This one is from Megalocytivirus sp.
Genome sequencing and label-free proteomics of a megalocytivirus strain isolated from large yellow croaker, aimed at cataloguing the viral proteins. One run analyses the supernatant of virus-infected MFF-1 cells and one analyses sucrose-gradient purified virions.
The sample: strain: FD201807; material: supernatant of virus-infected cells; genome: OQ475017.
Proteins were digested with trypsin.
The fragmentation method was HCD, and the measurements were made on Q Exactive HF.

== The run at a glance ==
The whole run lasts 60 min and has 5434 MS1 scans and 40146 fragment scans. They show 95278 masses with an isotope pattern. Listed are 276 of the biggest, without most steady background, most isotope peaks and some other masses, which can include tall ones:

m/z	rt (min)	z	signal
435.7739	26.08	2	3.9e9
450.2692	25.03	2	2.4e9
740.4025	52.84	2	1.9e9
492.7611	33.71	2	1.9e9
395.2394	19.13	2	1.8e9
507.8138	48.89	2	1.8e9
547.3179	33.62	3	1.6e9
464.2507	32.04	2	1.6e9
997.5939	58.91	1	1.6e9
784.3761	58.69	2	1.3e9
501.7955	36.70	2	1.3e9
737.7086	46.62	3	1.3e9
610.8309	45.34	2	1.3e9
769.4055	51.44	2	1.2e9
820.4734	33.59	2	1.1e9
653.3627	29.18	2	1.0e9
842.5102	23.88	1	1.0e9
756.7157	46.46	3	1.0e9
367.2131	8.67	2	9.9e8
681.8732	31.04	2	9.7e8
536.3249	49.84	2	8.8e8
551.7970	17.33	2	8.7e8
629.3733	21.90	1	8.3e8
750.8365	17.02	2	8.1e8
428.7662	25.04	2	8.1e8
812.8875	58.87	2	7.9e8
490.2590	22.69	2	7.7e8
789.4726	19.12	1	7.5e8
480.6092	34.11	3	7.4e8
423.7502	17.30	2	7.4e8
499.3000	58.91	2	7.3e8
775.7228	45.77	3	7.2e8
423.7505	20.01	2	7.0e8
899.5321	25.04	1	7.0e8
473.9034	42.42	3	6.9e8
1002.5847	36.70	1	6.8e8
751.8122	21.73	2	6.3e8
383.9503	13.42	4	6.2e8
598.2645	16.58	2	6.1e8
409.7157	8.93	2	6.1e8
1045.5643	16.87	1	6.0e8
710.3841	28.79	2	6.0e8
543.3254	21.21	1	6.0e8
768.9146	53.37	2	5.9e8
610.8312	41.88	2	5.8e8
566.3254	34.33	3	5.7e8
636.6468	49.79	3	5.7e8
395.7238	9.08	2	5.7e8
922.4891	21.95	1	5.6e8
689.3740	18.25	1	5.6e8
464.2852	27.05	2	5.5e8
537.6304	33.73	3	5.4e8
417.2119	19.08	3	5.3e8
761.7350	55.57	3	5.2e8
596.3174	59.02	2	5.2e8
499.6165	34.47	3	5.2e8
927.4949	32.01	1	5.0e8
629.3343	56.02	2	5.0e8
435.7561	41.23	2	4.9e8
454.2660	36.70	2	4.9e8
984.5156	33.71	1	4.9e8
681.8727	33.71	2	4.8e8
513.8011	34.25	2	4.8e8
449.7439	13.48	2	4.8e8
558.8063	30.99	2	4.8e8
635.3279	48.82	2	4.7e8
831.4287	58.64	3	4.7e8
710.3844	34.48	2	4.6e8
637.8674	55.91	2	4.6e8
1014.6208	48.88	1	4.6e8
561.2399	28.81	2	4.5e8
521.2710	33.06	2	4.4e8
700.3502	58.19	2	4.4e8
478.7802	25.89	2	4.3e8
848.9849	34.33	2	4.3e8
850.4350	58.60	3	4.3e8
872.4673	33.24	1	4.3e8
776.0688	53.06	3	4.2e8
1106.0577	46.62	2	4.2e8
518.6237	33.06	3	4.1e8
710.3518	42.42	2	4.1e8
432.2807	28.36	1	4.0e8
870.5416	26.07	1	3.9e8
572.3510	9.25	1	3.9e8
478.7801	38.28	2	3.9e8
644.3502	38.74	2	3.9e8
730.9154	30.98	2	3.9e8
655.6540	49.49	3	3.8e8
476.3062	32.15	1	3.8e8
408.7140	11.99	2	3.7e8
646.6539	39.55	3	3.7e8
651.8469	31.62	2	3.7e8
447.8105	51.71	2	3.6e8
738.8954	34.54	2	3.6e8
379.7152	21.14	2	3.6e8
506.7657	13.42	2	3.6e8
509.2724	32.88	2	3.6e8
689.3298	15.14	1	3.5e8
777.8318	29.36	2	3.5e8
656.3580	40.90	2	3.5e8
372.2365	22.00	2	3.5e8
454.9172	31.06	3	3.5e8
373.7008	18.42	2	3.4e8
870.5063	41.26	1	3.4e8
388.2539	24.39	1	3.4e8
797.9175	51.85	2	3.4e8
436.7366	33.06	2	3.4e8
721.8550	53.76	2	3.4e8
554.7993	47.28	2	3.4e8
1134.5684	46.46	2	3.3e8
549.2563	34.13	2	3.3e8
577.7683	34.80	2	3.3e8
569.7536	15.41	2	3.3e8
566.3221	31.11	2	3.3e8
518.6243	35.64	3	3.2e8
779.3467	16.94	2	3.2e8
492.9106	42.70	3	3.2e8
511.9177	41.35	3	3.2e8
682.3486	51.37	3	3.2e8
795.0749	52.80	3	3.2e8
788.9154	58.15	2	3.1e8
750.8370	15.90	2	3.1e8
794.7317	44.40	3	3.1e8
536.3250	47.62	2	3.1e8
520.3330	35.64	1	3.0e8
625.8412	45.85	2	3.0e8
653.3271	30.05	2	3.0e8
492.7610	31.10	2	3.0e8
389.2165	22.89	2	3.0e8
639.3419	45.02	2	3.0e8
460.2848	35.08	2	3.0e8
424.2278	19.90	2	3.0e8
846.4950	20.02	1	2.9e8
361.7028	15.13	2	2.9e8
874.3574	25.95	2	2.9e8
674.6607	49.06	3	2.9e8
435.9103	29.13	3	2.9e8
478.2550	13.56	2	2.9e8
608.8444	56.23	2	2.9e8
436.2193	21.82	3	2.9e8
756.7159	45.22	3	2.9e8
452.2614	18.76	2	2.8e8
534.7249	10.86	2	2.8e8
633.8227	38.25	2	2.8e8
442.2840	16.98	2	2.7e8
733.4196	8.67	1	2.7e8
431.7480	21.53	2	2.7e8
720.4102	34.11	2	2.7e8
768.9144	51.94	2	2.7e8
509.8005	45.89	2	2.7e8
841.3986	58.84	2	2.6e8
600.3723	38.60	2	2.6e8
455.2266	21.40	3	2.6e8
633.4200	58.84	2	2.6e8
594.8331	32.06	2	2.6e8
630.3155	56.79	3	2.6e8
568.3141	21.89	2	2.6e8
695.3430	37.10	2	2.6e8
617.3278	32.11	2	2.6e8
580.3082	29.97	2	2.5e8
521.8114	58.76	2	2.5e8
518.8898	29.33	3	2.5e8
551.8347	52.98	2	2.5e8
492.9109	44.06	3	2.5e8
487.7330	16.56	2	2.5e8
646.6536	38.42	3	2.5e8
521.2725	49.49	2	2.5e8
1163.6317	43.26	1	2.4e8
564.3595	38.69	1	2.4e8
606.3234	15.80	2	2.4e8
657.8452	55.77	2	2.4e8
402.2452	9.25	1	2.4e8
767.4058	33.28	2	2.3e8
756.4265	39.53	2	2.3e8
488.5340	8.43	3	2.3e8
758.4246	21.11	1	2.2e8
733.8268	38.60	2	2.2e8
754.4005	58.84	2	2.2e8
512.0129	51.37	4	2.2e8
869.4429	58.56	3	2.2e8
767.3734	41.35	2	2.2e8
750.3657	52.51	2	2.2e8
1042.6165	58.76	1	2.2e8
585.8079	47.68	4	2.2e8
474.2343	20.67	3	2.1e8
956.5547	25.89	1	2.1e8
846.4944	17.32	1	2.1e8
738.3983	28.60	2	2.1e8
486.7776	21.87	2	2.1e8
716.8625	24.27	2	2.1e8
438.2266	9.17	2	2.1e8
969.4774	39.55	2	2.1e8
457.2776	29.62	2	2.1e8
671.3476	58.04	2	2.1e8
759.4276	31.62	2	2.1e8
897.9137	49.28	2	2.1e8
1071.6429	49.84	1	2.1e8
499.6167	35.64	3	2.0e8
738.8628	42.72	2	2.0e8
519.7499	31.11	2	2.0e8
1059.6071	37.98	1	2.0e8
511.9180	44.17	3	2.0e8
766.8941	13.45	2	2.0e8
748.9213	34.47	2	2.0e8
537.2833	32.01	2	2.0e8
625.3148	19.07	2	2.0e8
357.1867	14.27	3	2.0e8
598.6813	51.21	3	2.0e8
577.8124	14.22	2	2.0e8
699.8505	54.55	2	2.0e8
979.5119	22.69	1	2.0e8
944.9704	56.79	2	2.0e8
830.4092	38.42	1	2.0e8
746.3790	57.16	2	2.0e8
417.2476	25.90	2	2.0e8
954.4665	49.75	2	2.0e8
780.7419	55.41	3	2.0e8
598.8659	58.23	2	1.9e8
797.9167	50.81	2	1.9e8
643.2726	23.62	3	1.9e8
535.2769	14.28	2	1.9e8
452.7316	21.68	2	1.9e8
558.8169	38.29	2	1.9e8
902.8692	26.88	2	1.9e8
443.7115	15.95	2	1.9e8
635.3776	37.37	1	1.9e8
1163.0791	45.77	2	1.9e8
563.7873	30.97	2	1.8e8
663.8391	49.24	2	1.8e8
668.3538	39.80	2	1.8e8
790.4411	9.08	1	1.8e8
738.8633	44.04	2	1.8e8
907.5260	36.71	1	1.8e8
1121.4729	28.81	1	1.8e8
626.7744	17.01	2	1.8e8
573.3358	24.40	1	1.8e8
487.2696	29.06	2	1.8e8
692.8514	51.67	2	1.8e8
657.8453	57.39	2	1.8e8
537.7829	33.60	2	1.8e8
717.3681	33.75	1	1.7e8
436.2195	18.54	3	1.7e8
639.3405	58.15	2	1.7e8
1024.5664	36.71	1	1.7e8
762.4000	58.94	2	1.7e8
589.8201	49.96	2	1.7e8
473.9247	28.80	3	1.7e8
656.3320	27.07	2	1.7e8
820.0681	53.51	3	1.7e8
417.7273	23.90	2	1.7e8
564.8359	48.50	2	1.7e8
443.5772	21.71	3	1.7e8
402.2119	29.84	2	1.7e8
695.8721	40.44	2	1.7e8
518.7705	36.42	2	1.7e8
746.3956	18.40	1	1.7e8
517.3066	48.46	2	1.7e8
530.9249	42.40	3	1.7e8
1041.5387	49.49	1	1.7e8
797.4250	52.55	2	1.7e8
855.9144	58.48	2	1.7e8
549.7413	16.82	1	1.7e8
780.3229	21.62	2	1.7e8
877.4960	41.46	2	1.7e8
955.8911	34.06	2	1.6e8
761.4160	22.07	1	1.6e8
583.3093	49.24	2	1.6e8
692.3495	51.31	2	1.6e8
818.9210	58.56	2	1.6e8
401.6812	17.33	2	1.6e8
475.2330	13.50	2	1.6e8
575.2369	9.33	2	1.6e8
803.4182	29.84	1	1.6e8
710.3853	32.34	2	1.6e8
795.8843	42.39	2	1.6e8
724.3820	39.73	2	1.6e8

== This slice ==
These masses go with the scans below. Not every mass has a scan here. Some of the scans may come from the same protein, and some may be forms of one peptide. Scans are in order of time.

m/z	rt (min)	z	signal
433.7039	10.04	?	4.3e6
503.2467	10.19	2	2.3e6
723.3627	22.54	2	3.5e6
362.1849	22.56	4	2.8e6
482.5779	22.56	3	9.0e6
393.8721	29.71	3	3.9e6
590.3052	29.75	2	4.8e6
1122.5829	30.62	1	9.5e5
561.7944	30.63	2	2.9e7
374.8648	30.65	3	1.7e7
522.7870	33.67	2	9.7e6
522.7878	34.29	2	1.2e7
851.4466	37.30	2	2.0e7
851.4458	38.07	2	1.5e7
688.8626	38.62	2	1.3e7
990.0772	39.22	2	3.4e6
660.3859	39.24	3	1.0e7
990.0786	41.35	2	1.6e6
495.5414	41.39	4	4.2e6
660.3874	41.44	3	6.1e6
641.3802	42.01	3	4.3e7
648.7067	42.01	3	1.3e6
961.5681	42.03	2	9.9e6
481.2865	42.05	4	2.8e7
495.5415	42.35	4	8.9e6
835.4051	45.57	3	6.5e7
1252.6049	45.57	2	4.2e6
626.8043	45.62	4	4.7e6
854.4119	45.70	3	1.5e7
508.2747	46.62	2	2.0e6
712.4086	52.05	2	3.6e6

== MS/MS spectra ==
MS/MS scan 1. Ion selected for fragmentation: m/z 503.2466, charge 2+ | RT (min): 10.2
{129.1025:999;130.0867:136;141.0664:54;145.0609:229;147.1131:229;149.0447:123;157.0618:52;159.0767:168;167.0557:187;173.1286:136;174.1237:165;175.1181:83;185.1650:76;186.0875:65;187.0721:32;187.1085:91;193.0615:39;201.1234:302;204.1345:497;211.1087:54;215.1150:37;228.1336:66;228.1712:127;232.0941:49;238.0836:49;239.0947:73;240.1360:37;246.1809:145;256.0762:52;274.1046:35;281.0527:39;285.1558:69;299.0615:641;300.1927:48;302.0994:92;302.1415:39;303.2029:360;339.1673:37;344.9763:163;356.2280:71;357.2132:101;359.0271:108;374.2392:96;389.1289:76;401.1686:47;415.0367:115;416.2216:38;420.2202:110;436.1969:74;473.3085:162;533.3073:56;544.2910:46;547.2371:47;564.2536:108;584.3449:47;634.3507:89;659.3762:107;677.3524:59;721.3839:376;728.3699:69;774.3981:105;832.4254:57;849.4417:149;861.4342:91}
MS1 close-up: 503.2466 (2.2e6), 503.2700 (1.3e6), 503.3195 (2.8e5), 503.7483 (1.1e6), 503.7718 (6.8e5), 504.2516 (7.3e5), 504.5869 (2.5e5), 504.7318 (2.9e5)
Likeliest peptide: SGSDE[Carbamidomethyl]VQVK
Certainty: moderate, 65%
Also possible: SGSD[Carbamidomethyl]EVQVK [very low, 25%]
Peak assignments, assuming the first: y1-18 = 129.1025 | b2 = 145.0609 | y1 = 147.1131 | y4 = 473.3085 | y2 = 246.1809 | y1-17 = 130.0867 | y2-18 = 228.1712 | y5 = 659.3762 | y6 = 774.3981 | y3-17 = 357.2132 | y3 = 374.2392 | y7 = 861.4342 | y3-18 = 356.2280 | b3 = 232.0941

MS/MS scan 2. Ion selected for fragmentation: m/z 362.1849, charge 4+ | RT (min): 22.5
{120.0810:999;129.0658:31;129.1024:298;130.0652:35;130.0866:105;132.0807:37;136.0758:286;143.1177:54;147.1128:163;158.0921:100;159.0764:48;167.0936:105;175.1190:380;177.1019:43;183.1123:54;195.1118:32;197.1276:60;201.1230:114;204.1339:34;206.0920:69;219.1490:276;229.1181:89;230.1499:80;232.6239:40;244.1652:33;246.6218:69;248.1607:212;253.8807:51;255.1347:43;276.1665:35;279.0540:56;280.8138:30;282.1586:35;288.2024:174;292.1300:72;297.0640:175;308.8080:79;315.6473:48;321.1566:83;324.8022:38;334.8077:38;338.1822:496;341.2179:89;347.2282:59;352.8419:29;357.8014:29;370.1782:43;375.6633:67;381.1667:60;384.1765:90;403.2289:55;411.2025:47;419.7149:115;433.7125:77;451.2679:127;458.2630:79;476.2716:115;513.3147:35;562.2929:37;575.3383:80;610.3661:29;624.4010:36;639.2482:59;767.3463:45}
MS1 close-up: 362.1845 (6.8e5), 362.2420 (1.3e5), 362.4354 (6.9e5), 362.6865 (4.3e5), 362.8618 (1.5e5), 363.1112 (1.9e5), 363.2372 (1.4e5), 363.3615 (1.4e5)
Likeliest peptide: KWH[Carbamidomethyl]EEVEIYR
Certainty: low, 40%
Also possible: [Carbamidomethyl]-KWHEEVEIYR [very low, 15%]
Peak assignments, assuming the first: y2 = 338.1822 | y1 = 175.1190 | Imm-Y = 136.0758 | y3 = 451.2679 | b2^2+ = 158.0921 | b5^2+ = 384.1765 | y2-17 = 321.1566 | b6^2+ = 433.7125 | b3-17^2+ = 246.6218 | b5-17^2+ = 375.6633 | int WH[Carbamidomethyl]EE = 639.2482 | b5 = 767.3463 | b3^2+ = 255.1347 | y4-18 = 562.2929

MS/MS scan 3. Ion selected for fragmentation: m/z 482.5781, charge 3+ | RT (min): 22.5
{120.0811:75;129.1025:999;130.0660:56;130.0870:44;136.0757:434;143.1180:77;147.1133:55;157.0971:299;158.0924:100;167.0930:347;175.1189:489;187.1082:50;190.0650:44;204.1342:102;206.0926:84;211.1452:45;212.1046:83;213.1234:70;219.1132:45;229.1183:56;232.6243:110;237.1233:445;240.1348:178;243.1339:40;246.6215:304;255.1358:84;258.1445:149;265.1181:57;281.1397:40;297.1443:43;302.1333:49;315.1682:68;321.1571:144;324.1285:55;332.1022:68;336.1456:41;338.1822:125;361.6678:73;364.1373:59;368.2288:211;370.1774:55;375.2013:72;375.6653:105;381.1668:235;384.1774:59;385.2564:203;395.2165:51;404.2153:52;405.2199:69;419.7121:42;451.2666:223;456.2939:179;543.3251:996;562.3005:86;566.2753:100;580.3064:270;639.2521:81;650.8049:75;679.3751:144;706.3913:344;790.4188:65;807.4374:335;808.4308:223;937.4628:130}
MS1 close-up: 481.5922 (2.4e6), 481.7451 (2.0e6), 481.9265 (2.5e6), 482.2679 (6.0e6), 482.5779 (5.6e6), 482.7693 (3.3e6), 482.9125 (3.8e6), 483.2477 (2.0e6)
Likeliest peptide: KWH[Carbamidomethyl]EEVEIYR
Certainty: high, 85%
Peak assignments: y1 = 175.1189 | Imm-Y = 136.0757 | b3-17^2+ = 246.6215 | y4 = 580.3064 | y3 = 451.2666 | y5 = 679.3751 | y2-17 = 321.1571 | y7 = 937.4628 | y2 = 338.1822 | b5-17^2+ = 375.6653 | y8^2+ = 566.2753 | b2^2+ = 158.0924 | y4-18 = 562.3005 | b3^2+ = 255.1358 | int WH[Carbamidomethyl]EE = 639.2521 | y9-17^2+ = 650.8049 | b5^2+ = 384.1774

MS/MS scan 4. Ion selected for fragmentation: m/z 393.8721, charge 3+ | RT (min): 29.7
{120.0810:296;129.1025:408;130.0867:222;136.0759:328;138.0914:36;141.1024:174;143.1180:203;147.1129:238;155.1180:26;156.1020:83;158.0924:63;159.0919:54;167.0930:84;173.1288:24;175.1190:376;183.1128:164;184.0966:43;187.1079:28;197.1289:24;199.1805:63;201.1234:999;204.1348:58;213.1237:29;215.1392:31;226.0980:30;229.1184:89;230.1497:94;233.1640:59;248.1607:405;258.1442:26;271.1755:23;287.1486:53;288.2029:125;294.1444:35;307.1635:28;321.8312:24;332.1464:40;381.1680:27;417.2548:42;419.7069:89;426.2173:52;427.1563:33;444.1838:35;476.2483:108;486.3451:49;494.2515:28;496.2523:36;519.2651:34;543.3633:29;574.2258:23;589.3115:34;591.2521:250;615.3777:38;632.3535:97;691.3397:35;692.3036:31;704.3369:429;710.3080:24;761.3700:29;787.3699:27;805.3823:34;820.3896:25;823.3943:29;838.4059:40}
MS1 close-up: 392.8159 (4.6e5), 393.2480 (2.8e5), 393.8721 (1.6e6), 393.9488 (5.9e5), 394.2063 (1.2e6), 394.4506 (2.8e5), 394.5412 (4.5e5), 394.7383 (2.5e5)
Likeliest peptide: DLLFRD[Carbamidomethyl]DTK
Certainty: very low, 35%
Also possible: DLLFRDD[Carbamidomethyl]TK [very low, 35%]
Peak assignments, assuming the first: a2 = 201.1234 | y1-18 = 129.1025 | y2 = 248.1607 | Imm-F = 120.0810 | int FRD[Carbamidomethyl]D = 591.2521 | y1 = 147.1129 | y1-17 = 130.0867 | y7^2+ = 476.2483 | y2-18 = 230.1497 | b2 = 229.1184 | y6^2+ = 419.7069 | y6 = 838.4059 | y5 = 691.3397 | int RD[Carbamidomethyl]D = 444.1838 | int LFRD[Carbamidomethyl] = 589.3115 | y6-18 = 820.3896

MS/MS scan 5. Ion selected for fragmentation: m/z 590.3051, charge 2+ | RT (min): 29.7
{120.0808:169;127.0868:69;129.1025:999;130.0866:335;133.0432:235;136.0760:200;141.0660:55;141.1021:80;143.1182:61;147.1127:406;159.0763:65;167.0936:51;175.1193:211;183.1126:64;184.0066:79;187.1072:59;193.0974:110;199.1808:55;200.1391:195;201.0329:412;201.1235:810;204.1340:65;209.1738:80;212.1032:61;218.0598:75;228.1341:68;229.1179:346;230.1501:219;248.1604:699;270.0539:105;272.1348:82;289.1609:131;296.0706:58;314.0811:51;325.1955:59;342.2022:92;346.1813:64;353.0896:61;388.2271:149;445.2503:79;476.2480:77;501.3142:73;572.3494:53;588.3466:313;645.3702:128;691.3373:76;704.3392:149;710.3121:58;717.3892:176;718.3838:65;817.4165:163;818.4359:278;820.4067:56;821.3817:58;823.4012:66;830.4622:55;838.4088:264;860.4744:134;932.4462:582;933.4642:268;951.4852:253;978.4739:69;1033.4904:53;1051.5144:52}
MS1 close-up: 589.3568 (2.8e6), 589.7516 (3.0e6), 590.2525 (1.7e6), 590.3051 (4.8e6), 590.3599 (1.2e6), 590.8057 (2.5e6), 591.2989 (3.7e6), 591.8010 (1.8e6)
Likeliest peptide: DLLFRD[Carbamidomethyl]DTK
Certainty: moderate, 70%
Also possible: DLLFRDD[Carbamidomethyl]TK [very low, 5%]
Peak assignments, assuming the first: y1-18 = 129.1025 | a2 = 201.1235 | y2 = 248.1604 | b7 = 932.4462 | y1 = 147.1127 | b2 = 229.1179 | y1-17 = 130.0866 | y6 = 838.4088 | y7 = 951.4852 | y2-18 = 230.1501 | Imm-F = 120.0808 | b6 = 817.4165 | b5 = 645.3702 | b3 = 342.2022 | y7^2+ = 476.2480 | y5 = 691.3373 | y6-17 = 821.3817 | b8 = 1033.4904

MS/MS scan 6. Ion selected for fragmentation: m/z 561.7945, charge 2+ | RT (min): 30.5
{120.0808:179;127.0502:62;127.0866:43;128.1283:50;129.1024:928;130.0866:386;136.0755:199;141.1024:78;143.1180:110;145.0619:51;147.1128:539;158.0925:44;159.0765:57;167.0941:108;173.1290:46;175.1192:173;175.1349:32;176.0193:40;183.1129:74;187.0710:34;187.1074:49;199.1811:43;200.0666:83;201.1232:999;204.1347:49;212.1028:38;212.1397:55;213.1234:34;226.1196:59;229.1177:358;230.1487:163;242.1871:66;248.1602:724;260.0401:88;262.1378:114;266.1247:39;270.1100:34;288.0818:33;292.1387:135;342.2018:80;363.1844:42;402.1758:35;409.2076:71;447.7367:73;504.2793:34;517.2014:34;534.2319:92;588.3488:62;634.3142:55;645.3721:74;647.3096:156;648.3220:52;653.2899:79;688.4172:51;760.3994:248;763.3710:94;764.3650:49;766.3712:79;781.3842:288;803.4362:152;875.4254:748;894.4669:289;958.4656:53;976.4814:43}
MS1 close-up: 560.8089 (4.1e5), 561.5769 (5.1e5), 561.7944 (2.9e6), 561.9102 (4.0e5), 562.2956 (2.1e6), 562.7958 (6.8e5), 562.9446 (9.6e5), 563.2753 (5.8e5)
Likeliest peptide: DLLFRDDTK
Certainty: very high, 99%
Peak assignments: a2 = 201.1232 | y1-18 = 129.1024 | b7 = 875.4254 | y2 = 248.1602 | y1 = 147.1128 | y1-17 = 130.0866 | b2 = 229.1177 | y7 = 894.4669 | y6 = 781.3842 | b6 = 760.3994 | Imm-F = 120.0808 | y2-18 = 230.1487 | y6-18 = 763.3710 | int FRDD = 534.2319 | b3 = 342.2018 | b5 = 645.3721 | y7^2+ = 447.7367 | y5 = 634.3142 | b8-18 = 958.4656 | b8 = 976.4814 | y3 = 363.1844 | y8^2+ = 504.2793

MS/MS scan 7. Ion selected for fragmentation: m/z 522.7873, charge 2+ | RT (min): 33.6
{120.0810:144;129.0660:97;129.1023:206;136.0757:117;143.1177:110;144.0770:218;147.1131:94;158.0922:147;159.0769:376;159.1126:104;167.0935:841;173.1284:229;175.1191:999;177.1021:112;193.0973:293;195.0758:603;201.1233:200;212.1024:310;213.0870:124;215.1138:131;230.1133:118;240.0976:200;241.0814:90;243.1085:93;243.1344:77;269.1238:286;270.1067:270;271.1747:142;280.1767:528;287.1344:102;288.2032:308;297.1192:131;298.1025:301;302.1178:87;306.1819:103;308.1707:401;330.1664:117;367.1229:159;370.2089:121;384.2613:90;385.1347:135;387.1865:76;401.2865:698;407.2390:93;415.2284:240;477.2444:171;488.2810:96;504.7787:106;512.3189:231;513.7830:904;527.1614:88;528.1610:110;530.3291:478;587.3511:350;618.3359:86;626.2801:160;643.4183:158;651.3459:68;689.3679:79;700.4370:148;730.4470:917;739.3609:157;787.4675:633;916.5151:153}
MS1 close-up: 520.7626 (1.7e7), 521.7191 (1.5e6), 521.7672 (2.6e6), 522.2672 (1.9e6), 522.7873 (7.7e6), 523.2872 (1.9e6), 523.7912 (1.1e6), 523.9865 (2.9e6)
Likeliest peptide: QE[Carbamidomethyl]SLELIR
Certainty: moderate, 70%
Peak assignments: y1 = 175.1191 | y6 = 730.4470 | p-18^2+ = 513.7830 | y3 = 401.2865 | y4 = 530.3291 | y2 = 288.2032 | b2-17 = 298.1025 | y4-18 = 512.3189 | int SL-28 = 173.1284 | int SL = 201.1233 | b5-18 = 626.2801 | y5 = 643.4183 | b6-18 = 739.3609 | y7 = 916.5151 | y1-17 = 158.0922 | y2-17 = 271.1747 | b3-17 = 385.1347 | b2-18 = 297.1192 | int SLE = 330.1664 | a2 = 287.1344 | y3-17 = 384.2613 | int LE = 243.1344 | int E[Carbamidomethyl]SL = 387.1865

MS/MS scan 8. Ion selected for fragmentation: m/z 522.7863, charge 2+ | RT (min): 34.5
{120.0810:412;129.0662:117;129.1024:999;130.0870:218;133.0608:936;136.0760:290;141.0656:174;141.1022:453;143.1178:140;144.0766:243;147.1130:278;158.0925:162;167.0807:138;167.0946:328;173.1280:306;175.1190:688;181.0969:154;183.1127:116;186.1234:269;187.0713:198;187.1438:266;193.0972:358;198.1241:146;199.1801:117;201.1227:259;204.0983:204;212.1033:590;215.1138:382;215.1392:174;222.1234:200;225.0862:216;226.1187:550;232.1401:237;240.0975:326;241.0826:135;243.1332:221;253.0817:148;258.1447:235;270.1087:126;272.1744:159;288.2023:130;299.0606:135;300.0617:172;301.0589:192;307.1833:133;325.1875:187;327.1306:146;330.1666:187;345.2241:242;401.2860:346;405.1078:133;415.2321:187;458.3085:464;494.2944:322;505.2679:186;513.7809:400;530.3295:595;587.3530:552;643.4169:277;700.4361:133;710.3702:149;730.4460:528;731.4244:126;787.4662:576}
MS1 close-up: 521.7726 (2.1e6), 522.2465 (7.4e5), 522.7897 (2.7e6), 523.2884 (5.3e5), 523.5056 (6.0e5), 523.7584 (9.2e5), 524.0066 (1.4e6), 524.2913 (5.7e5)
Likeliest peptide: QESLE[Carbamidomethyl]LIR
Certainty: moderate, 65%
Peak assignments: y1 = 175.1190 | y6 = 787.4662 | y4 = 587.3530 | p-18^2+ = 513.7809 | y3 = 401.2860 | b2-18 = 240.0975 | y1-17 = 158.0925 | b3-18 = 327.1306 | b2-17 = 241.0826 | y5 = 700.4361 | y2 = 288.2023

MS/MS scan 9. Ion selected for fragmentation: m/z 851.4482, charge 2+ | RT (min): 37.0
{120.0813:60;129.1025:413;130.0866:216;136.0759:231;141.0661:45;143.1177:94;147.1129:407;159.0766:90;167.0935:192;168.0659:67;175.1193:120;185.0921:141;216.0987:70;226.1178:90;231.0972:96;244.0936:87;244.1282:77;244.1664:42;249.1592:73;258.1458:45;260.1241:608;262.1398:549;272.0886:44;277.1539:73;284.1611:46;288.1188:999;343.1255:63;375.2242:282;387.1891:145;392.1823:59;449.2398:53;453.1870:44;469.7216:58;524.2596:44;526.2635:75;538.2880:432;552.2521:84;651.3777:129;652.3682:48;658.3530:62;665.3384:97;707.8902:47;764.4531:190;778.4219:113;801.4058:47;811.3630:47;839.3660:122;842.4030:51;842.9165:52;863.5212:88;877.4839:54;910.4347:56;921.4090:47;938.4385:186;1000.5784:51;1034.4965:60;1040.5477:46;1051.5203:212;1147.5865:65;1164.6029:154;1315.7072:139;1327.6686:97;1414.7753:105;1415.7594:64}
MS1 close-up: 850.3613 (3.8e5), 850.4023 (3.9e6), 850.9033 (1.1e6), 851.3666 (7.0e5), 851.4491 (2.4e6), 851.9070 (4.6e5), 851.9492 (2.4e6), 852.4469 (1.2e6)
Likeliest peptide: [Carbamidomethyl]-TEVSNNHVLIYLDK
Certainty: moderate, 70%
Also possible: TE[Carbamidomethyl]VSNNHVLIYLDK [very low, 15%]
Peak assignments, assuming the first: b2 = 288.1188 | a2 = 260.1241 | y2 = 262.1398 | y4 = 538.2880 | y1-18 = 129.1025 | y1 = 147.1129 | y3 = 375.2242 | Imm-Y = 136.0759 | y1-17 = 130.0866 | b9 = 1051.5203 | y6 = 764.4531 | b8 = 938.4385 | b10 = 1164.6029 | b3 = 387.1891 | y11 = 1315.7072 | y5 = 651.3777 | b7 = 839.3660 | y12 = 1414.7753 | b11 = 1327.6686 | b1 = 159.0766 | y7 = 863.5212 | y2-18 = 244.1282 | b9^2+ = 526.2635 | int IY = 277.1539 | int IY-28 = 249.1592 | b10-17 = 1147.5865 | y11^2+ = 658.3530 | b9-17 = 1034.4965 | int YLD = 392.1823 | b8^2+ = 469.7216 | a8 = 910.4347 | y8 = 1000.5784 | y12^2+ = 707.8902 | b8-17 = 921.4090 | int SNNH = 453.1870

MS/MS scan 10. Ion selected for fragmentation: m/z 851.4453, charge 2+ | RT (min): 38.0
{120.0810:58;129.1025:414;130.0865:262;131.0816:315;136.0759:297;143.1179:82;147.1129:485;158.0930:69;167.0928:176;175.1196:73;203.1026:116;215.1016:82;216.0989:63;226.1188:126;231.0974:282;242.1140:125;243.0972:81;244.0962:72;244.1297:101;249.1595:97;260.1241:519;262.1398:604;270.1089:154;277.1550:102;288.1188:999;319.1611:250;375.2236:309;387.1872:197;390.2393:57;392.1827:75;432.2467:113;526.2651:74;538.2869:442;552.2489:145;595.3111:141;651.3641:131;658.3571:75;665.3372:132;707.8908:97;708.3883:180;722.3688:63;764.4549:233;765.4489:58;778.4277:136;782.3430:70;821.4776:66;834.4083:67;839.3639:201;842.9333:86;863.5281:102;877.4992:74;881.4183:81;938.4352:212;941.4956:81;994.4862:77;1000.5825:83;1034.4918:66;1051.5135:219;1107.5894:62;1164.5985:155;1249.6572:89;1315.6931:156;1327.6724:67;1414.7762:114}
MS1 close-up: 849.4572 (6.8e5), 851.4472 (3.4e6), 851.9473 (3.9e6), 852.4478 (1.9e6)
Likeliest peptide: TE[Carbamidomethyl]VSNNHVLIYLDK
Certainty: low, 40%
Also possible: [Carbamidomethyl]-TEVSNNHVLIYLDK [very low, 30%]
Peak assignments, assuming the first: b2 = 288.1188 | y2 = 262.1398 | a2 = 260.1241 | y1 = 147.1129 | y4 = 538.2869 | y1-18 = 129.1025 | y3 = 375.2236 | Imm-Y = 136.0759 | y1-17 = 130.0865 | y6 = 764.4549 | b9 = 1051.5135 | b8 = 938.4352 | b7 = 839.3639 | b3 = 387.1872 | y11 = 1315.6931 | b10 = 1164.5985 | b2-18 = 270.1089 | y5 = 651.3641 | y12 = 1414.7762 | y7 = 863.5281 | int IY = 277.1550 | y2-18 = 244.1297 | y12^2+ = 707.8908 | int IY-28 = 249.1595 | p-17^2+ = 842.9333 | y8 = 1000.5825 | y11^2+ = 658.3571 | int YLD = 392.1827 | b9^2+ = 526.2651 | b11 = 1327.6724 | b9-17 = 1034.4918 | int LIY = 390.2393

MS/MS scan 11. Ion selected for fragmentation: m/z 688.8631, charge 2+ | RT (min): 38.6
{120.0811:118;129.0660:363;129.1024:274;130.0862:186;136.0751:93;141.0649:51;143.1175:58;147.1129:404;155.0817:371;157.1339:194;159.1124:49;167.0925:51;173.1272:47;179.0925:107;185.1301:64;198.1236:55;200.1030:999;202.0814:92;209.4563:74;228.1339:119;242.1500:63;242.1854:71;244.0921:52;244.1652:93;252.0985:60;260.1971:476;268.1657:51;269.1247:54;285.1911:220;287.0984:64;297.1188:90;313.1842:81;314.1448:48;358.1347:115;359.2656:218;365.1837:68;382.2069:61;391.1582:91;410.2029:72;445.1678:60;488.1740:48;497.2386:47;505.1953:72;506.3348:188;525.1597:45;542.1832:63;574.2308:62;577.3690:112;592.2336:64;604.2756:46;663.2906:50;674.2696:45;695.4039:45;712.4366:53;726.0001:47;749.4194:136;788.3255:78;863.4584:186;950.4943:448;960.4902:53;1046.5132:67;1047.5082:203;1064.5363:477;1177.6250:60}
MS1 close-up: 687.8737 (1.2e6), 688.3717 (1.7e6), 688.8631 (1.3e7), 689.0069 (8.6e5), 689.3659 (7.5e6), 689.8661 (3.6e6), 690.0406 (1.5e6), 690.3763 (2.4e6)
Likeliest peptide: AGALNSND[Carbamidomethyl]AFVLK
Certainty: high, 90%
Peak assignments: b3 = 200.1030 | y9 = 1064.5363 | y2 = 260.1971 | y8 = 950.4943 | y1 = 147.1129 | b2 = 129.0660 | y1-18 = 129.1024 | a4 = 285.1911 | y3 = 359.2656 | y9-17 = 1047.5082 | int AL-28 = 157.1339 | y4 = 506.3348 | y1-17 = 130.0862 | y7 = 863.4584 | y6 = 749.4194 | int LN = 228.1339 | Imm-F = 120.0811 | int ND[Carbamidomethyl]A = 358.1347 | y5 = 577.3690 | int NS = 202.0814 | int D[Carbamidomethyl]AF = 391.1582 | b4 = 313.1842 | b5-17 = 410.2029 | y2-18 = 242.1854 | int ND[Carbamidomethyl] = 287.0984 | int AL = 185.1301 | int GAL = 242.1500 | int SND[Carbamidomethyl]A = 445.1678 | y10 = 1177.6250 | int D[Carbamidomethyl]A = 244.0921 | int NSND[Carbamidomethyl] = 488.1740 | b6-17 = 497.2386

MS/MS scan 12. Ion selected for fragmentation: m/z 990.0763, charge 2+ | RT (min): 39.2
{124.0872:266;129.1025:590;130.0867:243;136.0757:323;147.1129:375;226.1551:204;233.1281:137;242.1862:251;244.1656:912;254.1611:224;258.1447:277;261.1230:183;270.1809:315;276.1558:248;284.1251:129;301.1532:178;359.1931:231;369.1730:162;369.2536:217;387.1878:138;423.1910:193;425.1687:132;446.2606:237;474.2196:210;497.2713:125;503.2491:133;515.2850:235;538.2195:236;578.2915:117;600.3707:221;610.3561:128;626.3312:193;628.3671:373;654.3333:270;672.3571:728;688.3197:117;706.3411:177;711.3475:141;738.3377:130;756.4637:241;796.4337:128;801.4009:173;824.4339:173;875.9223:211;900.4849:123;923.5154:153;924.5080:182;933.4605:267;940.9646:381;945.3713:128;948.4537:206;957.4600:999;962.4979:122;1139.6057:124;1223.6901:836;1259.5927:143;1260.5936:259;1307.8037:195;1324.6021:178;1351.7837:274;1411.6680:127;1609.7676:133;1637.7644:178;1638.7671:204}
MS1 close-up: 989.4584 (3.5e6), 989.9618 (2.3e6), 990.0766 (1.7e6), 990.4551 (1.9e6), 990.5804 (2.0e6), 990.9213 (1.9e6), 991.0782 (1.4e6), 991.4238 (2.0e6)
Likeliest peptide: KD[Carbamidomethyl]TIIKPLLVEPEGLEK
Certainty: moderate, 70%
Peak assignments: y11 = 1223.6901 | y6 = 672.3571 | y1-18 = 129.1025 | y1 = 147.1129 | b5 = 628.3671 | y2-18 = 258.1447 | y12 = 1351.7837 | y2 = 276.1558 | y1-17 = 130.0867 | b6 = 756.4637 | y4 = 446.2606 | b4 = 515.2850 | a5 = 600.3707 | b11 = 1307.8037 | b2 = 301.1532 | y7 = 801.4009 | int D[Carbamidomethyl]TI = 387.1878 | b2-17 = 284.1251 | b5-18 = 610.3561 | b4-18 = 497.2713

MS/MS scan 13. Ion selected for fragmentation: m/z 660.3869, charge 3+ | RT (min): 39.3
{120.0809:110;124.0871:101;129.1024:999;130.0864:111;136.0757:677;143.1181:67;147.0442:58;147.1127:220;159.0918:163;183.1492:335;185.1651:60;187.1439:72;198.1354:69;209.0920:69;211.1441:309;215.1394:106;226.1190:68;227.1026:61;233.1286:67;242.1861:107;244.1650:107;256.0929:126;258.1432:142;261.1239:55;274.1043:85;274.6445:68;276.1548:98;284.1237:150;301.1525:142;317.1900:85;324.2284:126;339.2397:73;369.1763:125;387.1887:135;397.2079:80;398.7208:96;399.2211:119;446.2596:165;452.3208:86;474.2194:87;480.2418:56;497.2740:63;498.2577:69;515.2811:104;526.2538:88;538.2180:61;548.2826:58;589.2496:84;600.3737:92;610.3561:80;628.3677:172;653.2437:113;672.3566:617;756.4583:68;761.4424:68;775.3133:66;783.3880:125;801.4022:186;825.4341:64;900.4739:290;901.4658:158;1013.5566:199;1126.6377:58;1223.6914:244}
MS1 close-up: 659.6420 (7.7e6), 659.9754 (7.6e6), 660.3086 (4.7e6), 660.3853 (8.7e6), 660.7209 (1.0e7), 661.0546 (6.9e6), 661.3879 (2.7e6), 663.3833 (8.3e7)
Likeliest peptide: [Carbamidomethyl]-KDTIIKPLLVEPEGLEK
Certainty: low, 45%
Also possible: KD[Carbamidomethyl]TIIKPLLVEPEGLEK [very low, 30%]
Peak assignments, assuming the first: y1-18 = 129.1024 | y6 = 672.3566 | y8 = 900.4739 | y11 = 1223.6914 | y1 = 147.1127 | y9 = 1013.5566 | y7 = 801.4022 | b5 = 628.3677 | y4 = 446.2596 | b2-17 = 284.1237 | b2 = 301.1525 | b4^2+ = 258.1432 | int PLL = 324.2284 | y7-18 = 783.3880 | y1-17 = 130.0864 | b4 = 515.2811 | y2 = 276.1548 | a5 = 600.3737 | int PEGLE = 526.2538 | int IIKP = 452.3208 | int PEGL = 397.2079 | b5-18 = 610.3561 | int IKP = 339.2397 | b4-17 = 498.2577 | b6 = 756.4583 | b4-18 = 497.2740 | y10 = 1126.6377

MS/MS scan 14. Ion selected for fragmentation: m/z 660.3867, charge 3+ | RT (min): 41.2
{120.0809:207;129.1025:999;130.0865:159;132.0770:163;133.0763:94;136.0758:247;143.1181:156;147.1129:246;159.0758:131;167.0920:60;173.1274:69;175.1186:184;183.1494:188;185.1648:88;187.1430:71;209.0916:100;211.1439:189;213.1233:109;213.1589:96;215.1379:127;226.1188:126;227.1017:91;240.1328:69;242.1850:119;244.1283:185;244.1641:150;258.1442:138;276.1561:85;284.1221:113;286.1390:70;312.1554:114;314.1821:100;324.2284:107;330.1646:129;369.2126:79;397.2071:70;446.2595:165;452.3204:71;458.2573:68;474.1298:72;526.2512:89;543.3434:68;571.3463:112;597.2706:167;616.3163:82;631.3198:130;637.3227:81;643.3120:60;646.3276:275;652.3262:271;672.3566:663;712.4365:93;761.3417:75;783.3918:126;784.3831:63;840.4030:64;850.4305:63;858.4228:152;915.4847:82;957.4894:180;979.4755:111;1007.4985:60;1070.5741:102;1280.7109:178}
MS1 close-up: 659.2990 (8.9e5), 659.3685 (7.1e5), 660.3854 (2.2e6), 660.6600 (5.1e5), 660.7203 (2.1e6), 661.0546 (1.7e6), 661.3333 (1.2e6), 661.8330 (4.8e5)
Likeliest peptide: KDTIIKPLLVE[Carbamidomethyl]PEGLEK
Certainty: high, 90%
Peak assignments: y1-18 = 129.1025 | y6 = 672.3566 | y1 = 147.1129 | b2 = 244.1283 | y8 = 957.4894 | y11 = 1280.7109 | y4 = 446.2595 | y1-17 = 130.0865 | y7 = 858.4228 | y2-18 = 258.1442 | int DTI = 330.1646 | b2-18 = 226.1188 | int DTI-18 = 312.1554 | int PEG = 284.1221 | b5 = 571.3463 | int PLL = 324.2284 | y9 = 1070.5741 | b2-17 = 227.1017 | int PEGLE = 526.2512 | y2 = 276.1561 | int IIKP = 452.3204 | int PEGL = 397.2071 | b4 = 458.2573 | y7-18 = 840.4030

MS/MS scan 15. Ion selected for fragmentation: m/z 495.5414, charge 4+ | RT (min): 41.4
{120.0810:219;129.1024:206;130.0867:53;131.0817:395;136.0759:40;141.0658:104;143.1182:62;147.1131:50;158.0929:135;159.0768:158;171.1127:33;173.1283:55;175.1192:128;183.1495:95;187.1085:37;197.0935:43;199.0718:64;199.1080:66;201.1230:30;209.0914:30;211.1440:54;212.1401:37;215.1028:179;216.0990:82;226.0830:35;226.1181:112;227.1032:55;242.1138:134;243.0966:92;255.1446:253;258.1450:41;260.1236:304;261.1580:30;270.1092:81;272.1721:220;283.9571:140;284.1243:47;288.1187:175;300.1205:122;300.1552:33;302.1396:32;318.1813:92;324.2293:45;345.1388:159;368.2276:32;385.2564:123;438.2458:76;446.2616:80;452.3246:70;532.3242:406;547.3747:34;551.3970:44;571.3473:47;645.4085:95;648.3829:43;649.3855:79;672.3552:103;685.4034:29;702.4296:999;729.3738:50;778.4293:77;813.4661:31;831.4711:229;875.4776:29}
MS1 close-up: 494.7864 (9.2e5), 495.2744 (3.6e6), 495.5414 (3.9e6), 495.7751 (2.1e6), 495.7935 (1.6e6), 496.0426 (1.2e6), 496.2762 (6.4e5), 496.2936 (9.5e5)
Likeliest peptide: KDTIIKPLLVE[Carbamidomethyl]PEGLEK
Certainty: very low, 20%
Also possible: KDTIIKPLLVEPE[Carbamidomethyl]GLEK [very low, 10%]; KDTIIK[Carbamidomethyl]PLLVEPEGLEK [very low, 5%]
Peak assignments, assuming the first: y1-18 = 129.1024 | b2-18 = 226.1181 | y6 = 672.3552 | y4 = 446.2616 | b2-17 = 227.1032 | y1-17 = 130.0867 | y1 = 147.1131 | b5 = 571.3473 | y2-18 = 258.1450

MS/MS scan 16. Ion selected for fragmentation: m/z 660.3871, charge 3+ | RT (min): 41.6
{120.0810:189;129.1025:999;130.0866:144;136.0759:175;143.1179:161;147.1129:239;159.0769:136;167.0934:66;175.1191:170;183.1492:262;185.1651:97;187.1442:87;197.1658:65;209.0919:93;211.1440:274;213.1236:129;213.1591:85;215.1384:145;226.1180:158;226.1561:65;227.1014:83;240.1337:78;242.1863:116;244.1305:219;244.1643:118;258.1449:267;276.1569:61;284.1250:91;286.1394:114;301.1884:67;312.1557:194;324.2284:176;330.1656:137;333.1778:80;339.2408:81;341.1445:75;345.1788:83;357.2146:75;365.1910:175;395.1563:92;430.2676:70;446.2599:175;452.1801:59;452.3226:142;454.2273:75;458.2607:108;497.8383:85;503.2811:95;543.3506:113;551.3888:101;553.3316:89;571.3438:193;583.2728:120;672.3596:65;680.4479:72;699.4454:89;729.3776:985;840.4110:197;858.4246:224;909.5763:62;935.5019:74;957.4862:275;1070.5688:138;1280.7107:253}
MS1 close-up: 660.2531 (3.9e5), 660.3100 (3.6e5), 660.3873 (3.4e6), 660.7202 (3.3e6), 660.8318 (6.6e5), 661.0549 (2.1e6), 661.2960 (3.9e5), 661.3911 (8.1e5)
The same precursor as scan 14 and at about the same time. A modification may sit on another residue here, which would move the fragments between the two sites. The peaks in common include scan 14's b5, y1, y2, y4, y7, y8, y9 and y11.
Likeliest peptide: KDTIIKPLLVEPE[Carbamidomethyl]GLEK
Certainty: moderate, 65%
Also possible: KDTIIKPLLVEPEGLE[Carbamidomethyl]K [very low, 15%]
Peak assignments, assuming the first: y1-18 = 129.1025 | y6 = 729.3776 | y8 = 957.4862 | int PL = 211.1440 | y2-18 = 258.1449 | int PL-28 = 183.1492 | y11 = 1280.7107 | y1 = 147.1129 | y7 = 858.4246 | b2 = 244.1305 | y7-18 = 840.4110 | int DTI-18 = 312.1557 | b5 = 571.3438 | int PLL = 324.2284 | y4 = 446.2599 | y6^2+ = 365.1910 | b2-18 = 226.1180 | int TI = 215.1384 | y1-17 = 130.0866 | int IIKP = 452.3226 | y9 = 1070.5688 | int DTI = 330.1656 | int PE[Carbamidomethyl]GLE = 583.2728 | int IK = 242.1863 | a5 = 543.3506 | b4 = 458.2607 | int LV-28 = 185.1651 | int PE[Carbamidomethyl] = 284.1250 | b6 = 699.4454 | b5-18 = 553.3316 | int TI-28 = 187.1442 | int LV = 213.1591 | b2-17 = 227.1014 | b3 = 345.1788 | int IKP = 339.2408 | int PE[Carbamidomethyl]G = 341.1445 | int PE[Carbamidomethyl]GL = 454.2273 | a4 = 430.2676 | int KP = 226.1561 | b8 = 909.5763 | y2 = 276.1569

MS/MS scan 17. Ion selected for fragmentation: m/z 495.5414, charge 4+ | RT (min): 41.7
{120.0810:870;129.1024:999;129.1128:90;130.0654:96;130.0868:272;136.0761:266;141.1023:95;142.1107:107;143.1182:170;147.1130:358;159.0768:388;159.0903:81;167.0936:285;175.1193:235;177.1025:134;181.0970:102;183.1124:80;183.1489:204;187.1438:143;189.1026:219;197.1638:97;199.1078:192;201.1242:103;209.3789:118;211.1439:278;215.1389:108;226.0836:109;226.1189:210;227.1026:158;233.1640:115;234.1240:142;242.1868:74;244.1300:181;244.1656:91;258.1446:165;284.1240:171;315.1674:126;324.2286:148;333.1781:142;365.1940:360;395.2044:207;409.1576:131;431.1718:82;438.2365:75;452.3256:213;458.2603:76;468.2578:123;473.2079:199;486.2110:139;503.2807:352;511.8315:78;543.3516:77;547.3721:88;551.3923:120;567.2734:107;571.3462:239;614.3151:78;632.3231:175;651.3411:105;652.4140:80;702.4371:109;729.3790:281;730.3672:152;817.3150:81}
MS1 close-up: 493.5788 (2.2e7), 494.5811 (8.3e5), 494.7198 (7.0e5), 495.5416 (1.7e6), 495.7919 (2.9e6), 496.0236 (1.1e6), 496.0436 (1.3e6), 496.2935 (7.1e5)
Same neutral mass as scan 14, at another charge and at about the same time. A modification may sit on another residue here, which would move the fragments between the two sites. Recurring here: scan 14's b2, b4, b5 and y1.
Likeliest peptide: KDTIIKPLLVEPEGLE[Carbamidomethyl]K
Certainty: high, 90%
Peak assignments: y1-18 = 129.1024 | y6^2+ = 365.1940 | y1 = 147.1130 | y4 = 503.2807 | y2^2+ = 167.0936 | y6 = 729.3790 | y1-17 = 130.0868 | b5 = 571.3462 | int IIKP = 452.3256 | b2-18 = 226.1189 | b2 = 244.1300 | y5 = 632.3231 | int PEG = 284.1240 | b2-17 = 227.1026 | int PLL = 324.2286 | y2 = 333.1781 | y2-18 = 315.1674 | y5-18 = 614.3151 | b9^2+ = 511.8315 | a5 = 543.3516 | b4 = 458.2603

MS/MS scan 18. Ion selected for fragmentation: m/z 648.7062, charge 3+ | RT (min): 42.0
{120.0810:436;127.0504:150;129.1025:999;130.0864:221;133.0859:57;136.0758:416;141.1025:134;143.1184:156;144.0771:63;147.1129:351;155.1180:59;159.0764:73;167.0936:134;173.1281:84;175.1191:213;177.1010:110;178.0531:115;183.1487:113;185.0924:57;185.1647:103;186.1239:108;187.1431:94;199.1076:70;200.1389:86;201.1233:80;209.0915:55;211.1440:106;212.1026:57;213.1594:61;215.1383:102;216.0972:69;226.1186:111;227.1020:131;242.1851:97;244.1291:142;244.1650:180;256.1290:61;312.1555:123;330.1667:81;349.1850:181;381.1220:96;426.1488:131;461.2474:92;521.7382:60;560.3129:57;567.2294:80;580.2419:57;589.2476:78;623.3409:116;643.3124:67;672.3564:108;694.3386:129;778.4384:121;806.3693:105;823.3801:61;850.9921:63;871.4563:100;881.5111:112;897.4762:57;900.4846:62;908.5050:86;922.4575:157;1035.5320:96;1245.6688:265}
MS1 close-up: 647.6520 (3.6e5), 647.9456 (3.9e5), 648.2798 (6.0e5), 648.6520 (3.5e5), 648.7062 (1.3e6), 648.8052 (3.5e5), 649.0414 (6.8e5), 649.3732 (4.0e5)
Relative to scan 17, this peptide measures about 35.04 Da lighter. Shared peaks include scan 17's b2 and y1. Moved by the same mass: scan 17's y6 to 694.3386.
Likeliest peptide: KDTIIKPLLVEPEGLEK plus a sodium ion in place of a proton (+21.982 Da), site not determined
Certainty: high, 90%
Peak assignments: y1-18 = 129.1025 | y1 = 147.1129 | y11 = 1245.6688 | y1-17 = 130.0864 | b2 = 244.1291 | b2-17 = 227.1020 | y6 = 694.3386 | int DTI-18 = 312.1555 | b14^2+ = 778.4384 | y11^2+ = 623.3409 | b2-18 = 226.1186 | y9 = 1035.5320 | y16^2+ = 908.5050 | int DTI = 330.1667 | y15^2+ = 850.9921 | y7 = 823.3801

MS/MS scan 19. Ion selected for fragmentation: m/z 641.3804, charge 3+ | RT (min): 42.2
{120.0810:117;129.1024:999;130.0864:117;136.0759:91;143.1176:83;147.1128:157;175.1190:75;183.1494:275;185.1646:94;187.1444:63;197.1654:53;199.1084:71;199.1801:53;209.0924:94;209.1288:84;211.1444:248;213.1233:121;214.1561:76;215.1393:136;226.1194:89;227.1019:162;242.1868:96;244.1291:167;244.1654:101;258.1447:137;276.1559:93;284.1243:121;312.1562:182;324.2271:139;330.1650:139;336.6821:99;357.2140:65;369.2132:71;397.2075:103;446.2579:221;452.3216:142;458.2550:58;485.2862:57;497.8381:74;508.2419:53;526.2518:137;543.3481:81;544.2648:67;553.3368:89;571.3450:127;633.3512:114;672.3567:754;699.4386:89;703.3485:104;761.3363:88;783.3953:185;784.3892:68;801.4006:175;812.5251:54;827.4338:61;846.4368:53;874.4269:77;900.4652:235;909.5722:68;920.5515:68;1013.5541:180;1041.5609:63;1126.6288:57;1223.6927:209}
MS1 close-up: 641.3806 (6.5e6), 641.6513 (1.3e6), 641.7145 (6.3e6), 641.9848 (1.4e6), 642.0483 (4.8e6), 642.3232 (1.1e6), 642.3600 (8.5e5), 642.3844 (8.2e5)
Compared with scan 17, the neutral mass is about 57.02 Da lighter. Shared peaks include scan 17's b2, b4, b5 and y1. Shifted by that mass, divided by the ion's charge: that scan's y2 to 276.1559, y4 to 446.2579, y6 to 672.3567, y6^2+ to 336.6821.
Likeliest peptide: KDTIIKPLLVEPEGLEK
Certainty: very high, 99%
Peak assignments: y1-18 = 129.1024 | y6 = 672.3567 | int PL-28 = 183.1494 | int PL = 211.1444 | y8 = 900.4652 | y4 = 446.2579 | y11 = 1223.6927 | y7-18 = 783.3953 | int DTI-18 = 312.1562 | y9 = 1013.5541 | y7 = 801.4006 | b2 = 244.1291 | b2-17 = 227.1019 | y1 = 147.1128 | int IIKP = 452.3216 | int DTI = 330.1650 | int PLL = 324.2271 | y2-18 = 258.1447 | int PEGLE = 526.2518 | int TI = 215.1393 | b5 = 571.3450 | int PEG = 284.1243 | y1-17 = 130.0864 | int PEGL = 397.2075 | y6^2+ = 336.6821 | int IK = 242.1868 | y2 = 276.1559 | b2-18 = 226.1194 | b5-18 = 553.3368 | b6 = 699.4386 | a5 = 543.3481 | b8 = 909.5722 | int TI-28 = 187.1444 | b4 = 458.2550 | y10 = 1126.6288

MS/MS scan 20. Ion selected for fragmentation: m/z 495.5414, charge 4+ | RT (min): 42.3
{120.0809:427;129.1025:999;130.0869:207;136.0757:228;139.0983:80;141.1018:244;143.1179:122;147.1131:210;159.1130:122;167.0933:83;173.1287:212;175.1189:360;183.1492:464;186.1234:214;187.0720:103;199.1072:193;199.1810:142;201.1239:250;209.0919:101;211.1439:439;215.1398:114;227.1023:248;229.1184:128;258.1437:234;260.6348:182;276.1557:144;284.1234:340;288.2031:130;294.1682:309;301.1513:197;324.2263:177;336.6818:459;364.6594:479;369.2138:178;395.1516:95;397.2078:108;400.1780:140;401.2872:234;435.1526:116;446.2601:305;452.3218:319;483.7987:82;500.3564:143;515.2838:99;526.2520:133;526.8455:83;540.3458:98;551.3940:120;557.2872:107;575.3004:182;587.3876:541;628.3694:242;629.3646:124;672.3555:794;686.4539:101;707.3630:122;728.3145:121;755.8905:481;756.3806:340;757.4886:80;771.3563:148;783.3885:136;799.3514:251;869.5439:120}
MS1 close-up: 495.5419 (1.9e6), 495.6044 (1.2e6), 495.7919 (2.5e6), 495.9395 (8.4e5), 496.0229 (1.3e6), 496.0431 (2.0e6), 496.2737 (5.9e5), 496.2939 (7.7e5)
Likeliest peptide: [Carbamidomethyl]-KDTIIKPLLVEPEGLEK
Certainty: low, 50%
Also possible: KD[Carbamidomethyl]TIIKPLLVEPEGLEK [very low, 15%]; K[Carbamidomethyl]DTIIKPLLVEPEGLEK [very low, 10%]
Peak assignments, assuming the first: y1-18 = 129.1025 | y6 = 672.3555 | y6^2+ = 336.6818 | b2-17 = 284.1234 | int IIKP = 452.3218 | y4 = 446.2601 | b5 = 628.3694 | b4^2+ = 258.1437 | b1 = 186.1234 | y1 = 147.1131 | y1-17 = 130.0869 | b2 = 301.1513 | y5 = 575.3004 | int PLL = 324.2263 | y2 = 276.1557 | y7-18 = 783.3885 | int PEGLE = 526.2520 | int PEGL = 397.2078 | y5-18 = 557.2872 | b4 = 515.2838 | b9^2+ = 540.3458 | b8^2+ = 483.7987

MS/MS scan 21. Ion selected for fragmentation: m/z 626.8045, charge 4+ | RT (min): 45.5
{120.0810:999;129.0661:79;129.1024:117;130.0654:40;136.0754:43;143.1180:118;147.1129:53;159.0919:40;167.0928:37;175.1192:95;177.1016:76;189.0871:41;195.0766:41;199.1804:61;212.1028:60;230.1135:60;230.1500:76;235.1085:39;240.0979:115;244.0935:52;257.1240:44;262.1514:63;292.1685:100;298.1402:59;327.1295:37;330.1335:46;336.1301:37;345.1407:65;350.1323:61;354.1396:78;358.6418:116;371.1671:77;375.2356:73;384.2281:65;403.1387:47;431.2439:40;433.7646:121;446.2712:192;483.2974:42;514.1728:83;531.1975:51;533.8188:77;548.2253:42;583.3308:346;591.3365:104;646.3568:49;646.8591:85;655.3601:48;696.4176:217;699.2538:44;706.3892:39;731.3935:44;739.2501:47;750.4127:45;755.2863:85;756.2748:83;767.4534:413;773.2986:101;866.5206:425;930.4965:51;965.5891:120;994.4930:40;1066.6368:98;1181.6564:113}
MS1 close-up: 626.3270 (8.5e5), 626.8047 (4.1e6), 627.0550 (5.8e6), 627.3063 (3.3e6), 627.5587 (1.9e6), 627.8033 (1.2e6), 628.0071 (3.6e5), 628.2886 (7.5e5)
Likeliest peptide: QQNC[Carbamidomethyl]QGGFSSTQDTVVALHALSR
Certainty: very high, 99%
Peak assignments: Imm-F = 120.0810 | y8 = 866.5206 | y7 = 767.4534 | y5 = 583.3308 | y6 = 696.4176 | y4 = 446.2712 | y8^2+ = 433.7646 | y9 = 965.5891 | b2-17 = 240.0979 | y11 = 1181.6564 | y11^2+ = 591.3365 | b7 = 773.2986 | y5^2+ = 292.1685 | y10 = 1066.6368 | y1 = 175.1192 | y12-17^2+ = 646.8591 | b7-18 = 755.2863 | b4-17 = 514.1728 | b7-17 = 756.2748 | b3-17 = 354.1396 | y10^2+ = 533.8188 | b3 = 371.1671 | y3 = 375.2356 | int TQD = 345.1407 | y7^2+ = 384.2281 | y2 = 262.1514 | int TQ = 230.1135 | int TQ-18 = 212.1028 | int QD = 244.0935 | b4 = 531.1975 | y12-18^2+ = 646.3568 | y12^2+ = 655.3601 | int QNC[Carbamidomethyl] = 403.1387 | b6-17 = 699.2538 | b2 = 257.1240 | y9^2+ = 483.2974 | int ST = 189.0871 | int FS = 235.1085 | int TQD-18 = 327.1295

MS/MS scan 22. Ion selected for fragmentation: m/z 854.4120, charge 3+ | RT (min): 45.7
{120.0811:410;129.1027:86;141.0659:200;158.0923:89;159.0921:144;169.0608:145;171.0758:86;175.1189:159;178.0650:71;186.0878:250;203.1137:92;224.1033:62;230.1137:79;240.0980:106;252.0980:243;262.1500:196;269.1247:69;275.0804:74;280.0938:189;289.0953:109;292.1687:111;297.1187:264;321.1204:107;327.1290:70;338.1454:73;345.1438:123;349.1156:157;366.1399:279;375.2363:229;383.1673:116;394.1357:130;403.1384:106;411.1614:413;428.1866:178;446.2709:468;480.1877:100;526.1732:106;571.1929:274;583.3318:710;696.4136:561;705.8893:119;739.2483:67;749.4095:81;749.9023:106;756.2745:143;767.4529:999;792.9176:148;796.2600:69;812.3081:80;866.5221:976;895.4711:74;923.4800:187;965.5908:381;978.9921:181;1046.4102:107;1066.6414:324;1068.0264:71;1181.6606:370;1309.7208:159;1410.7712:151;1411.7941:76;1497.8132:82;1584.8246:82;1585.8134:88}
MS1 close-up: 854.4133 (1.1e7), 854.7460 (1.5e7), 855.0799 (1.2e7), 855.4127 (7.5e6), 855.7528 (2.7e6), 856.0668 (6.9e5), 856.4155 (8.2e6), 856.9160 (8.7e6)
Compared with scan 21, the neutral mass is about 57.03 Da heavier. Shared peaks include scan 21's y5, y5^2+, y6, y7, y8, y9, y10 and y11. Shifted by that mass: scan 21's b3 to 428.1866.
Likeliest peptide: [Carbamidomethyl]-QQNC[Carbamidomethyl]QGGFSSTQDTVVALHALSR
Certainty: moderate, 75%
Peak assignments: y7 = 767.4529 | y8 = 866.5221 | y5 = 583.3318 | y6 = 696.4136 | y4 = 446.2709 | b3-17 = 411.1614 | Imm-F = 120.0811 | y9 = 965.5908 | y11 = 1181.6606 | y10 = 1066.6414 | b4-17 = 571.1929 | b2-17 = 297.1187 | b1 = 186.0878 | y3 = 375.2363 | y2 = 262.1500 | y18^2+ = 923.4800 | y19-17^2+ = 978.9921 | b3 = 428.1866 | y12 = 1309.7208 | y1 = 175.1189 | y13 = 1410.7712 | y15^2+ = 792.9176 | b6-17 = 756.2745 | int TQD = 345.1438 | y13^2+ = 705.8893 | y5^2+ = 292.1687 | int C[Carbamidomethyl]Q = 289.0953 | b9-18 = 1046.4102 | int QNC[Carbamidomethyl] = 403.1384 | a1 = 158.0923 | y15 = 1584.8246 | y14 = 1497.8132 | y14^2+ = 749.4095 | b7-18 = 812.3081 | int TQ = 230.1137 | int NC[Carbamidomethyl] = 275.0804 | int TQD-18 = 327.1290

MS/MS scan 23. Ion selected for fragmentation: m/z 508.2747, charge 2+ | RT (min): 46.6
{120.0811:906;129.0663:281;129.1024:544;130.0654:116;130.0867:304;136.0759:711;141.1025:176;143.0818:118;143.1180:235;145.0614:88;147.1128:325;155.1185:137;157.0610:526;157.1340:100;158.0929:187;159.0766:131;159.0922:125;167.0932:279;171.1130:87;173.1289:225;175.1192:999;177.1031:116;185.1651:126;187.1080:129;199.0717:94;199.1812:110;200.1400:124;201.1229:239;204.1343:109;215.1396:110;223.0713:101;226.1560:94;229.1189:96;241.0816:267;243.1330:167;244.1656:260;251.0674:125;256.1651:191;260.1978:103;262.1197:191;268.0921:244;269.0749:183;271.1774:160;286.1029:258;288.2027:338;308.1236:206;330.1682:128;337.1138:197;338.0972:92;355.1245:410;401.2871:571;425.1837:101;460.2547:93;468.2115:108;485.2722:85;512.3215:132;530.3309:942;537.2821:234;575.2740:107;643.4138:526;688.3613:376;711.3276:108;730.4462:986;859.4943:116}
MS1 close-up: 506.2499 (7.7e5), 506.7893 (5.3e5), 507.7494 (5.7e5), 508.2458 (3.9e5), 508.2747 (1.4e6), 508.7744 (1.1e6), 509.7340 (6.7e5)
Likeliest peptide: [Formyl]-QESLELIR
Certainty: high, 90%
Peak assignments: y1 = 175.1192 | y6 = 730.4462 | y4 = 530.3309 | y3 = 401.2871 | y5 = 643.4138 | b1 = 157.0610 | b3-18 = 355.1245 | y2 = 288.2027 | a1 = 129.0663 | b2 = 286.1029 | b2-18 = 268.0921 | int SL = 201.1229 | int SL-28 = 173.1289 | y1-17 = 158.0929 | b2-17 = 269.0749 | int LE = 243.1330 | y2-17 = 271.1774 | y4-18 = 512.3215 | int ESL = 330.1682 | y7 = 859.4943 | int LE-28 = 215.1396 | b4-18 = 468.2115

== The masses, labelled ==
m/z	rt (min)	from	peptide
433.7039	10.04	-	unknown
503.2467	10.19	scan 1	SGSDE[Carbamidomethyl]VQVK (site uncertain)
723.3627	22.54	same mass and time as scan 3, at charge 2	KWH[Carbamidomethyl]EEVEIYR
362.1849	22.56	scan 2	KWH[Carbamidomethyl]EEVEIYR (only a guess)
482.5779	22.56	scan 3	KWH[Carbamidomethyl]EEVEIYR
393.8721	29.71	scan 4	DLLFRD[Carbamidomethyl]DTK (only a guess)
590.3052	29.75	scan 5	DLLFRD[Carbamidomethyl]DTK (uncertain)
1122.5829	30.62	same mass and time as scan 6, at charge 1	DLLFRDDTK
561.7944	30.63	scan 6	DLLFRDDTK
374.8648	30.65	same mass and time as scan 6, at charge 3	DLLFRDDTK
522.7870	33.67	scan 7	QE[Carbamidomethyl]SLELIR (uncertain)
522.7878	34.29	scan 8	QESLE[Carbamidomethyl]LIR (uncertain)
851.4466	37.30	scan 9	[Carbamidomethyl]-TEVSNNHVLIYLDK (uncertain)
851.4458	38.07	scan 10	TE[Carbamidomethyl]VSNNHVLIYLDK (only a guess)
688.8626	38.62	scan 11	AGALNSND[Carbamidomethyl]AFVLK
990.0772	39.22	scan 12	KD[Carbamidomethyl]TIIKPLLVEPEGLEK (uncertain)
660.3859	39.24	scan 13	[Carbamidomethyl]-KDTIIKPLLVEPEGLEK (only a guess)
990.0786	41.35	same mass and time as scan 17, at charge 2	KDTIIKPLLVEPEGLE[Carbamidomethyl]K
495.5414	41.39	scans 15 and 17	KDTIIKPLLVEPEGLE[Carbamidomethyl]K
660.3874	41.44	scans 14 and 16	KDTIIKPLLVE[Carbamidomethyl]PEGLEK
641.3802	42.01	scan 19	KDTIIKPLLVEPEGLEK
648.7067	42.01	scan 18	KDTIIKPLLVEPEGLEK plus a sodium ion in place of a proton (+21.982 Da), site not determined
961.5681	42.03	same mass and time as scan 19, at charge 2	KDTIIKPLLVEPEGLEK
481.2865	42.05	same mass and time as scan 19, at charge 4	KDTIIKPLLVEPEGLEK
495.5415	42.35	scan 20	[Carbamidomethyl]-KDTIIKPLLVEPEGLEK (only a guess)
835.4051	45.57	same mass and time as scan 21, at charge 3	QQNC[Carbamidomethyl]QGGFSSTQDTVVALHALSR
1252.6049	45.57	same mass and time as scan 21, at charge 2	QQNC[Carbamidomethyl]QGGFSSTQDTVVALHALSR
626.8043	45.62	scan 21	QQNC[Carbamidomethyl]QGGFSSTQDTVVALHALSR
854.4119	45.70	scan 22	[Carbamidomethyl]-QQNC[Carbamidomethyl]QGGFSSTQDTVVALHALSR (uncertain)
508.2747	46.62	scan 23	[Formyl]-QESLELIR
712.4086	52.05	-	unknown